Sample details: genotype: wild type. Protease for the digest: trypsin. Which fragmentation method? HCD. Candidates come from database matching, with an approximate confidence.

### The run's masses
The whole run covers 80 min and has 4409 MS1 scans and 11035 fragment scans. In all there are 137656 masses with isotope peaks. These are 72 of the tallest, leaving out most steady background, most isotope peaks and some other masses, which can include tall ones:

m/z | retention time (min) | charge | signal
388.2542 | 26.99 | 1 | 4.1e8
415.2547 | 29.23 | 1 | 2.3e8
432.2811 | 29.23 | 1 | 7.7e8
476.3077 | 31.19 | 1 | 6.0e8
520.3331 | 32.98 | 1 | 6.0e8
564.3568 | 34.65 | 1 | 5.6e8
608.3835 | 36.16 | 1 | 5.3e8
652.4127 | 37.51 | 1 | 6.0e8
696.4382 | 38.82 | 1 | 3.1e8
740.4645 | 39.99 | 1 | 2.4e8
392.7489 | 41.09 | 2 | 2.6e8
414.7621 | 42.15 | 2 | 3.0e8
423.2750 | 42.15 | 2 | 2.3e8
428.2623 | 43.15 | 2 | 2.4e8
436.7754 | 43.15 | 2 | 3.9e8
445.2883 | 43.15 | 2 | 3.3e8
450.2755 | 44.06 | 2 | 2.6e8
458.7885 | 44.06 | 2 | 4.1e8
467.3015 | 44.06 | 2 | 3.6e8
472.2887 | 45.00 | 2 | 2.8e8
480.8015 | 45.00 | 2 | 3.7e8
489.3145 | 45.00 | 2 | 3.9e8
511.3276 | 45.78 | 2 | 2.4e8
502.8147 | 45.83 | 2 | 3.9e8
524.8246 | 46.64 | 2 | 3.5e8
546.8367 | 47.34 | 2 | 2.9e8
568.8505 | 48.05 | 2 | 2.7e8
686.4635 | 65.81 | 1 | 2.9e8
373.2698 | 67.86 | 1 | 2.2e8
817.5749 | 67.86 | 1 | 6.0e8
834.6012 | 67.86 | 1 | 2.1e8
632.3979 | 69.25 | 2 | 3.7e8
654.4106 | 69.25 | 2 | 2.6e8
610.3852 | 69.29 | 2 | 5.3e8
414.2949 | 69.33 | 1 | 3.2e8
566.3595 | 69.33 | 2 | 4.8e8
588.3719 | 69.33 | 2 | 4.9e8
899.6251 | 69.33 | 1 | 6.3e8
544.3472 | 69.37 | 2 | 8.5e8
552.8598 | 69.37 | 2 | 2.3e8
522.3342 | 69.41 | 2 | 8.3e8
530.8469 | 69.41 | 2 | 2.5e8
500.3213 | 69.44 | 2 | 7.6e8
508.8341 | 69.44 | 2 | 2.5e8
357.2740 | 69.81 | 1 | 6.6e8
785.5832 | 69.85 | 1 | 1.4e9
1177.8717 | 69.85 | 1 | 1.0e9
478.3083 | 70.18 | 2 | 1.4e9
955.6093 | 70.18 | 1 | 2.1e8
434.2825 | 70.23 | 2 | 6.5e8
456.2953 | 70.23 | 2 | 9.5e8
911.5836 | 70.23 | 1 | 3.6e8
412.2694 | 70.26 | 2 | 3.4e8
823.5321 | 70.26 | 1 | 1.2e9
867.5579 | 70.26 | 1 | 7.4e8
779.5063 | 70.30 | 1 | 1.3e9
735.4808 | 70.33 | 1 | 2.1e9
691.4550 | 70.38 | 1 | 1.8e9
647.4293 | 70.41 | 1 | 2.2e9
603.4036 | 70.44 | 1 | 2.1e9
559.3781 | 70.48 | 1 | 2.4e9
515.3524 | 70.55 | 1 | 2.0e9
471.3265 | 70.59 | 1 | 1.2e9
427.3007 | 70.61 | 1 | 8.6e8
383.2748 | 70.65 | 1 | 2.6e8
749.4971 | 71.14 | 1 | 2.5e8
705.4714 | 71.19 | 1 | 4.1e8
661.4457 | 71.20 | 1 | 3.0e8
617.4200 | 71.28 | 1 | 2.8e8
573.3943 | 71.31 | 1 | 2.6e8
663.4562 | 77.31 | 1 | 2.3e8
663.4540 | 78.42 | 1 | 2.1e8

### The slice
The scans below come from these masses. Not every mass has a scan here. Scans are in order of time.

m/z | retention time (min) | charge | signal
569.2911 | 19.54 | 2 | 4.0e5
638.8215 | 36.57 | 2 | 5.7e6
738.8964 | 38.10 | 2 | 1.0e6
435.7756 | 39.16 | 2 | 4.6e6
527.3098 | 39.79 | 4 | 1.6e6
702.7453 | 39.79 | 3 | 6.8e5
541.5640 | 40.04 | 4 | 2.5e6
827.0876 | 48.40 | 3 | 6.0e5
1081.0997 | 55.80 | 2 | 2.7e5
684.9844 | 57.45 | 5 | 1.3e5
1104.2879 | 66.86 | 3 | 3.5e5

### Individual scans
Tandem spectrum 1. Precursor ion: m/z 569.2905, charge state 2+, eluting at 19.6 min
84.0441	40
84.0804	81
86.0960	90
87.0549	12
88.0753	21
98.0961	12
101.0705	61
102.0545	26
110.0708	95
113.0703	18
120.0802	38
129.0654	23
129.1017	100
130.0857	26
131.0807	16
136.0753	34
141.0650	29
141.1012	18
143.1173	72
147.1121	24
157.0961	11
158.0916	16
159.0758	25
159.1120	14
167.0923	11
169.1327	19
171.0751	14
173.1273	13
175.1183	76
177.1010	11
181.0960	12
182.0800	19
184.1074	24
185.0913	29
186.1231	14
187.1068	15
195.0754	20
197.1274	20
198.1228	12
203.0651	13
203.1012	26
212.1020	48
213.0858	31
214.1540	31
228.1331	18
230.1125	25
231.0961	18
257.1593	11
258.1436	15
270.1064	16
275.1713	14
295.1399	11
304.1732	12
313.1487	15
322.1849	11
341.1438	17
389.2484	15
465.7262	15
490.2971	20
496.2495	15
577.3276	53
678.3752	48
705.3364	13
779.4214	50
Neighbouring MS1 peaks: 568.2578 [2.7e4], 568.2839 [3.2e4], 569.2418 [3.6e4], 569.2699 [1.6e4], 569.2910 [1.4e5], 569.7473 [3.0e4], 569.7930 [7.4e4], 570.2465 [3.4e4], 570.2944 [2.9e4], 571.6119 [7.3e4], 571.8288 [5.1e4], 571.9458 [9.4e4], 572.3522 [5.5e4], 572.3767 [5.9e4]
Candidate: AGTETTSTTLR - 0.99
Identified fragments: 84.0441: imm(E-H2O), 86.0960: imm(L/I), 101.0705: a2+, 102.0545: imm(E), 129.0654: b2+, 158.0916: y1-NH3+, 175.1183: y1+, 212.1020: b3-H2O+, 230.1125: b3+, 341.1438: b4-H2O+, 389.2484: y3+, 490.2971: y4+, 496.2495: y9-H2O++, 577.3276: y5+, 678.3752: y6+, 779.4214: y7+

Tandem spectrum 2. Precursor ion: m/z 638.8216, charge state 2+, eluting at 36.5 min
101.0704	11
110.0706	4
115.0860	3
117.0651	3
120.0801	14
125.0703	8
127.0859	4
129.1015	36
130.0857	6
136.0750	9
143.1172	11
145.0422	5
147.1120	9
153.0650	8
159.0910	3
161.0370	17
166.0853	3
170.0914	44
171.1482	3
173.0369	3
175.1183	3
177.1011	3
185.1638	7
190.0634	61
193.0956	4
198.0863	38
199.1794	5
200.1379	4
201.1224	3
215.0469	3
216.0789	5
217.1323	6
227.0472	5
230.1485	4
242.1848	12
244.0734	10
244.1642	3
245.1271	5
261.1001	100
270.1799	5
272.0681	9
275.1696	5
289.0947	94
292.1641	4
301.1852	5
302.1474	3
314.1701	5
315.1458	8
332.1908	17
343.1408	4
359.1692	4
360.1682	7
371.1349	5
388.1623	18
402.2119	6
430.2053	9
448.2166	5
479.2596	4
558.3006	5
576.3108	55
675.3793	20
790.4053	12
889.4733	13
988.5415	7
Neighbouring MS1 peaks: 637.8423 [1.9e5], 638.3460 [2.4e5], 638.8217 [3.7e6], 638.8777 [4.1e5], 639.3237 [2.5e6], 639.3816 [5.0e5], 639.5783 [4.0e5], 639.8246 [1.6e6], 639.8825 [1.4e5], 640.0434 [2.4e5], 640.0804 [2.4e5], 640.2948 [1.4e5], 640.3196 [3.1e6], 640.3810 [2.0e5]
Candidate: [+57.0215]-C[+57.0215]AVVDVPFGGAK - 0.40; alternatively something else - 0.60
Identified fragments: 120.0801: imm(F), 129.1015: y1-H2O+, 130.0857: y1-NH3+, 147.1120: y1+, 190.0634: a1+, 200.1379: y2-H2O+, 201.1224: y2-NH3+, 217.1323: PF-CO internal, 245.1271: PF internal, 261.1001: a2+, 270.1799: AVV internal, 275.1696: y3+, 289.0947: b2+, 302.1474: PFG internal, 314.1701: VVD internal, 332.1908: y4+, 359.1692: PFGG internal, 360.1682: a3+, 388.1623: b3+, 430.2053: PFGGA internal, 479.2596: y5+, 576.3108: y6+, 675.3793: y7+, 790.4053: y8+, 889.4733: y9+, 988.5415: y10+

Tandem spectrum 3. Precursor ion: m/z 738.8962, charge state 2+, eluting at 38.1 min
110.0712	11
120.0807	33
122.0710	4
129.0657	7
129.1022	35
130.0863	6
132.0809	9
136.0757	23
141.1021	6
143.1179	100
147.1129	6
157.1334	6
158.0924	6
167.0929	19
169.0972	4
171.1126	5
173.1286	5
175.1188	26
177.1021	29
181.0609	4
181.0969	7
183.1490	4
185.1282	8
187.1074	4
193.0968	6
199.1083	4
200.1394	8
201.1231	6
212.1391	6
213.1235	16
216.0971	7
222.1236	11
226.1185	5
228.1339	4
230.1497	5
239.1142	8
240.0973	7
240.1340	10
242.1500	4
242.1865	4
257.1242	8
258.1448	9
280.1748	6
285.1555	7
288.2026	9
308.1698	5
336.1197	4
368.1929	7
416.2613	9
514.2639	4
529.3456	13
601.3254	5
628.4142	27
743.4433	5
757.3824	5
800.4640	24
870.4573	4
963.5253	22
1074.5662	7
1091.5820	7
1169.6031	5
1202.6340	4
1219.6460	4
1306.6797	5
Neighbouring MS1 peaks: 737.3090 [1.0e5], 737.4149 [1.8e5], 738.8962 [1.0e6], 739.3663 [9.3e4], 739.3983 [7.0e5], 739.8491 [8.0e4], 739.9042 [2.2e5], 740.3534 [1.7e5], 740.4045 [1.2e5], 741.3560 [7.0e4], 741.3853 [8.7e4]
Candidate: [+57.0215]-LSQQYGDVLQIR - 0.85; alternatively something else - 0.15
Identified fragments: 136.0757: imm(Y), 143.1179: a1+, 158.0924: y1-NH3+, 171.1126: b1+, 175.1188: y1+, 216.0971: SQ internal, 230.1497: a2+, 240.1340: b2-H2O+, 242.1500: LQ internal, 257.1242: QQ internal, 258.1448: b2+, 288.2026: y2+, 336.1197: YGD internal, 368.1929: b3-H2O+, 416.2613: y3+, 514.2639: b4+, 529.3456: y4+, 601.3254: y10-H2O++, 628.4142: y5+, 743.4433: y6+, 800.4640: y7+, 963.5253: y8+, 1074.5662: y9-NH3+, 1091.5820: y9+, 1219.6460: y10+, 1306.6797: y11+

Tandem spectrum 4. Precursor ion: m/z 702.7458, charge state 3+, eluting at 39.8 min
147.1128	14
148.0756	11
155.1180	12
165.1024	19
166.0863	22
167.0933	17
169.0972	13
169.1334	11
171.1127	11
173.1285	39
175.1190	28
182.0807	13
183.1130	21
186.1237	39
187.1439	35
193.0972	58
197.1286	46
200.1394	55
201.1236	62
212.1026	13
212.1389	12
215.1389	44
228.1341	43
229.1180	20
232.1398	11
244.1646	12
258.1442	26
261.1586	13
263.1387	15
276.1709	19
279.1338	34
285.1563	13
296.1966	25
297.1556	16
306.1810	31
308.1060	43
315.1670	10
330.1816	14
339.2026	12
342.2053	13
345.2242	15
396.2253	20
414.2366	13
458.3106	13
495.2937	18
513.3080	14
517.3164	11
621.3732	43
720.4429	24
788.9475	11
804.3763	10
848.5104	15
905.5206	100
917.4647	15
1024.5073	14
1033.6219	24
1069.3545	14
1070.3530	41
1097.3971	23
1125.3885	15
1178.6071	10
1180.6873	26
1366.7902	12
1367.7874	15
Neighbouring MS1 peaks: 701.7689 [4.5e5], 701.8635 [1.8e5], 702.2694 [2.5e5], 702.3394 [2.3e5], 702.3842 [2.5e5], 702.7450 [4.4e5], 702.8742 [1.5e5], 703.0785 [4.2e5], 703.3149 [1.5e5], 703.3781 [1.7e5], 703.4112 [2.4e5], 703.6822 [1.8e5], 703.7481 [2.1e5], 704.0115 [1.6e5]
Candidate: VEGKVQVSVFKGQVYILGR - 0.99
Identified fragments: 175.1190: y1+, 201.1236: a2+, 229.1180: b2+, 232.1398: y2+, 258.1442: a3+, 285.1563: GQV internal, 297.1556: EGK-H2O internal, 315.1670: EGK internal, 345.2242: y3+, 396.2253: b4-H2O+, 414.2366: b4+, 458.3106: y4+, 495.2937: b5-H2O+, 513.3080: b5+, 517.3164: y9++, 621.3732: y5+, 720.4429: y6+, 788.9475: y14-NH3++, 848.5104: y7+, 905.5206: y8+, 1033.6219: y9+, 1180.6873: y10+, 1366.7902: y12+, 1367.7874: y12+ 13C

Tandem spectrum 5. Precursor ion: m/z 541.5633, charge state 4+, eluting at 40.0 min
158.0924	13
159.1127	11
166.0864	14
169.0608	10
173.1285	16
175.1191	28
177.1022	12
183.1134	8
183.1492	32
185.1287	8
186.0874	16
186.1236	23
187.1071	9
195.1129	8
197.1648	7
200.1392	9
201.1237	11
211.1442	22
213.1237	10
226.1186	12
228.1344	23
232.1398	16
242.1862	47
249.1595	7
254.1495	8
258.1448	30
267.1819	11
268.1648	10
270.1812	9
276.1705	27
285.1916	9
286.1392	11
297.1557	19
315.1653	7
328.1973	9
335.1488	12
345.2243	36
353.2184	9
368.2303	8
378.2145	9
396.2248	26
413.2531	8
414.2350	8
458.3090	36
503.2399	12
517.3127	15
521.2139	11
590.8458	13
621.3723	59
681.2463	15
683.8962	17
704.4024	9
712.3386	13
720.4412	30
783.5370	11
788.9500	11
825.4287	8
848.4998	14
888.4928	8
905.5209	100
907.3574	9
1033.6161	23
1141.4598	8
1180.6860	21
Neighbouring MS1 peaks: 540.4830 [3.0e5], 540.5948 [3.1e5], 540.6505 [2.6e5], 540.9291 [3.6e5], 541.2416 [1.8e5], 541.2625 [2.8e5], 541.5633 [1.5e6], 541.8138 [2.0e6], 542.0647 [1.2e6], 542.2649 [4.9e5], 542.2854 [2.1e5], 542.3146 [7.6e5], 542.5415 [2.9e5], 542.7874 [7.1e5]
Compared with scan 4, the neutral mass is about 57.01 Da heavier. Shared peaks include scan 4's y4+, y5+, y6+, y7+, y8+, y9+, y9++ and y10+.
Candidate: [+57.0215]-VEGKVQVSVFKGQVYILGR - 0.70; alternatively something else - 0.30
Identified fragments: 158.0924: y1-NH3+, 159.1127: VS-CO internal, 175.1191: y1+, 186.0874: GQ internal, 186.1236: GK internal, 187.1071: VS internal, 200.1392: VQ-CO internal, 228.1344: VQ internal, 232.1398: y2+, 258.1448: a2+, 276.1705: FK internal, 285.1916: GKV internal, 286.1392: b2+, 315.1653: a3+, 328.1973: y3-NH3+, 345.2243: y3+, 413.2531: GKVQ internal, 414.2350: EGKV internal, 458.3090: y4+, 517.3127: y9++, 590.8458: y10++, 621.3723: y5+, 683.8962: y12++, 720.4412: y6+, 788.9500: y14-NH3++, 848.4998: y7+, 888.4928: y8-NH3+, 905.5209: y8+, 1033.6161: y9+, 1180.6860: y10+

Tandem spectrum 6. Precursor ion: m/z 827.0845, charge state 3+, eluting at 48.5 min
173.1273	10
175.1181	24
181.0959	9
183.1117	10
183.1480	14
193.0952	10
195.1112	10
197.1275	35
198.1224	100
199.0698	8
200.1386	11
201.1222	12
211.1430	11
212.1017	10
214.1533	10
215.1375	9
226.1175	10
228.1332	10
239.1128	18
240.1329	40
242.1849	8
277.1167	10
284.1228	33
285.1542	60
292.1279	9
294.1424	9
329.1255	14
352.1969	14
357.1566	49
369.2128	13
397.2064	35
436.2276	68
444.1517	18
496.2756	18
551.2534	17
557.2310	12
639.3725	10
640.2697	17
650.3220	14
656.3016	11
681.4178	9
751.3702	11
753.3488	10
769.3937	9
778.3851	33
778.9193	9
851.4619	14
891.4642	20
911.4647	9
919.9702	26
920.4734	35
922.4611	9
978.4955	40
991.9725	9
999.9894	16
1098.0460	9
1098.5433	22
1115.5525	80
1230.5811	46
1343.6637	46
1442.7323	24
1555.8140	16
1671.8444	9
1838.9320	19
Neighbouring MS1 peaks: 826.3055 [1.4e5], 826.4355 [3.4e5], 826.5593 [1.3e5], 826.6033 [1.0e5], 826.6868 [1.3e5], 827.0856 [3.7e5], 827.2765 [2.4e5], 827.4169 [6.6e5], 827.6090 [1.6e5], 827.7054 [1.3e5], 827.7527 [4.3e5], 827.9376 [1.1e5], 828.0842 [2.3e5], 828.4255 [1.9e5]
Candidate: [+57.0215]-INPVC[+57.0215]PADLVIDHSIQVDFNR - 0.65; alternatively something else - 0.35
Identified fragments: 173.1273: SI-CO internal, 175.1181: y1+, 183.1117: SI-H2O internal, 197.1275: PV internal, 200.1386: QV-CO internal, 201.1222: SI internal, 212.1017: NP internal, 228.1332: QV internal, 284.1228: PAD internal, 285.1542: b2+, 329.1255: C[+57.0215]PA internal, 357.1566: PVC[+57.0215] internal, 397.2064: PADL internal, 436.2276: y3+, 444.1517: C[+57.0215]PAD internal, 496.2756: PADLV internal, 551.2534: y4+, 640.2697: PVC[+57.0215]PAD internal, 650.3220: y5+, 751.3702: b13++, 778.3851: y6+, 891.4642: y7+, 919.9702: y16++, 920.4734: y16++ 13C, 978.4955: y8+, 999.9894: y17++, 1098.0460: y19++, 1098.5433: y19++ 13C, 1115.5525: y9+, 1230.5811: y10+, 1343.6637: y11+, 1442.7323: y12+, 1555.8140: y13+, 1838.9320: y16+

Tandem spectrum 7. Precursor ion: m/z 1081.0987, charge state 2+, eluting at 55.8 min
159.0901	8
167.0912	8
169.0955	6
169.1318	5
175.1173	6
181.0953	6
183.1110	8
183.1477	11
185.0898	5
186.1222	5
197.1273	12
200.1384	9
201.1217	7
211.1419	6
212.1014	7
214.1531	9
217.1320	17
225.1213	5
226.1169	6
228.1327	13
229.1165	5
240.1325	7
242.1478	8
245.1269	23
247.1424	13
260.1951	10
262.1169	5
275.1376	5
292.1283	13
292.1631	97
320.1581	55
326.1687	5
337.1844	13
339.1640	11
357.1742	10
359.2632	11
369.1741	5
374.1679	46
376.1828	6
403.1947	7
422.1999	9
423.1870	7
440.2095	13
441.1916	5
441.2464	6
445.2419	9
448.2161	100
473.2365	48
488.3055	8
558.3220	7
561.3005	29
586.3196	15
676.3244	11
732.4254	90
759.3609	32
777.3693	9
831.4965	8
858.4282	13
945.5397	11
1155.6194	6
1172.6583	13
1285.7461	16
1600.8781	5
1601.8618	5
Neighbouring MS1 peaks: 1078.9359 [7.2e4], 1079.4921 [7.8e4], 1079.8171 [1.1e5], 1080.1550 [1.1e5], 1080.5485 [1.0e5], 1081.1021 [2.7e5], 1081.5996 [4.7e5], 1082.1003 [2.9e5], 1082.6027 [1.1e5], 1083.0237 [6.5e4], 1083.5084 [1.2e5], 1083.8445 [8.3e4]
Candidate: [+57.0215]-VYQIDTVINLNVPFEVIK - 0.75; alternatively something else - 0.25
Identified fragments: 169.1318: VP-CO internal, 183.1110: TV-H2O internal, 197.1273: VP internal, 200.1384: IN-CO internal, 201.1217: TV internal, 214.1531: QI-CO internal, 217.1320: PF-CO internal, 228.1327: IN internal, 229.1165: ID internal, 242.1478: QI internal, 245.1269: PF internal, 260.1951: y2+, 292.1283: YQ internal, 292.1631: a2+, 320.1581: b2+, 357.1742: QID internal, 359.2632: y3+, 374.1679: PFE internal, 376.1828: FEV internal, 441.2464: NLNV internal, 448.2161: b3+, 473.2365: VPFE internal, 488.3055: y4+, 561.3005: b4+, 586.3196: PFEVI internal, 676.3244: b5+, 732.4254: y6+, 759.3609: b6-H2O+, 777.3693: b6+, 831.4965: y7+, 858.4282: b7-H2O+, 945.5397: y8+, 1172.6583: y10+, 1285.7461: y11+, 1600.8781: y14+

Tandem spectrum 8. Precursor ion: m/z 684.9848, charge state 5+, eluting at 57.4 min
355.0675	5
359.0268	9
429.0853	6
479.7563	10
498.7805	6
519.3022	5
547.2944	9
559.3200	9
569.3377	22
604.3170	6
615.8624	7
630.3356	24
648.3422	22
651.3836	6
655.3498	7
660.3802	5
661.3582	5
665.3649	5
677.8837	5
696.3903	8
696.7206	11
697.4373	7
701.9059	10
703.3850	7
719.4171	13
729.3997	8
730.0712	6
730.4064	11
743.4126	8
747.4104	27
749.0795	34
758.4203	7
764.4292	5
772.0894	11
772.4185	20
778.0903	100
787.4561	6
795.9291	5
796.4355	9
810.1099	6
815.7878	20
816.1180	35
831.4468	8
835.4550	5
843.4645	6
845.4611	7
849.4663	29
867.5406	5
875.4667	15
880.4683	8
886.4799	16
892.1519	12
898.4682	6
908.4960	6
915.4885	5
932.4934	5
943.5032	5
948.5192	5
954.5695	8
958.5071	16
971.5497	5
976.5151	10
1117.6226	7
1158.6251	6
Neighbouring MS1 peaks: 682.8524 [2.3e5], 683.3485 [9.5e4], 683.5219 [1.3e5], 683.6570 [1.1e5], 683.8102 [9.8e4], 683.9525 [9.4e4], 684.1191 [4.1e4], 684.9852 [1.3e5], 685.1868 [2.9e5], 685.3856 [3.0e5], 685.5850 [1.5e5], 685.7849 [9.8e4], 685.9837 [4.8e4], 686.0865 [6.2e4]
Candidate: no reliable match

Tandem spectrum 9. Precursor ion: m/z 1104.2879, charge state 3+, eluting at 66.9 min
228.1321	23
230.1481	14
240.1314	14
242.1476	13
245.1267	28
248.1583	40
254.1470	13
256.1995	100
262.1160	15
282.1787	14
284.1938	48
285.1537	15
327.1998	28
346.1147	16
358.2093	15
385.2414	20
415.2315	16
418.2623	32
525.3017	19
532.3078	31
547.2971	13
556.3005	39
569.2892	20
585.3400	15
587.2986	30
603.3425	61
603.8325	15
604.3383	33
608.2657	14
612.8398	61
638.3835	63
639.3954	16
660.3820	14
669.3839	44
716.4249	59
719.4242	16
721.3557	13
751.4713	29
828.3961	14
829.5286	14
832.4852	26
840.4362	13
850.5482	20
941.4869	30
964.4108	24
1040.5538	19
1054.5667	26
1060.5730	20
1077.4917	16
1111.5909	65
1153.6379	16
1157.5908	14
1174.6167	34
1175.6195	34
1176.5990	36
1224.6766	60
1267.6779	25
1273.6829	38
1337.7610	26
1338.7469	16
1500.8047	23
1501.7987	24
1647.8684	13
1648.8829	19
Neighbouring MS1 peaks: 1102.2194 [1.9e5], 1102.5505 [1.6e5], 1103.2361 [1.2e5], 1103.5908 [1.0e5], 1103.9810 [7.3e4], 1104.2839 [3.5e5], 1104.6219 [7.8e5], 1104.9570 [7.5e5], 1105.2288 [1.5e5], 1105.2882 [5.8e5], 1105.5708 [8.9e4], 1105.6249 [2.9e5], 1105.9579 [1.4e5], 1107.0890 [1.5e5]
Candidate: [+57.0215]-LLTSDPKVEAILVNIFGGIVNC[+57.0215]AIIANGITK - 0.70; alternatively something else - 0.30
Identified fragments: 228.1321: NI internal, 230.1481: y2-H2O+, 248.1583: y2+, 256.1995: a2+, 262.1160: FGG internal, 284.1938: b2+, 285.1537: NGI internal, 327.1998: LVN internal, 346.1147: NC[+57.0215]A internal, 385.2414: b3+, 418.2623: y4+, 525.3017: PKVEA internal, 532.3078: y5+, 547.2971: b10-H2O++, 556.3005: b10++, 569.2892: b5-H2O+, 587.2986: b5+, 603.3425: y6+, 603.8325: b11-H2O++, 612.8398: b11++, 638.3835: PKVEAI internal, 660.3820: b12-H2O++, 669.3839: b12++, 716.4249: y7+, 832.4852: b15++, 1040.5538: b9+, 1060.5730: y10+, 1111.5909: b10+, 1157.5908: y11-NH3+, 1174.6167: y11+, 1175.6195: y11+ 13C, 1224.6766: b11+, 1273.6829: y12+, 1337.7610: b12+, 1500.8047: y15+, 1501.7987: y15+ 13C, 1647.8684: y16+, 1648.8829: y16+ 13C

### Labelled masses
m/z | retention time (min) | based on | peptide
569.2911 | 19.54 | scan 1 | AGTETTSTTLR
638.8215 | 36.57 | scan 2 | [+57.0215]-C[+57.0215]AVVDVPFGGAK (only a guess)
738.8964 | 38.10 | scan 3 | [+57.0215]-LSQQYGDVLQIR
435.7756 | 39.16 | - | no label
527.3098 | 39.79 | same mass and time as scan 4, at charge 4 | VEGKVQVSVFKGQVYILGR
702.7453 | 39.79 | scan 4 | VEGKVQVSVFKGQVYILGR
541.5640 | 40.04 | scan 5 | [+57.0215]-VEGKVQVSVFKGQVYILGR (uncertain)
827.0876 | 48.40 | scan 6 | [+57.0215]-INPVC[+57.0215]PADLVIDHSIQVDFNR (uncertain)
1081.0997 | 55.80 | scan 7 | [+57.0215]-VYQIDTVINLNVPFEVIK (uncertain)
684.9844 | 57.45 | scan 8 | no label
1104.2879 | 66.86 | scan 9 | [+57.0215]-LLTSDPKVEAILVNIFGGIVNC[+57.0215]AIIANGITK (uncertain)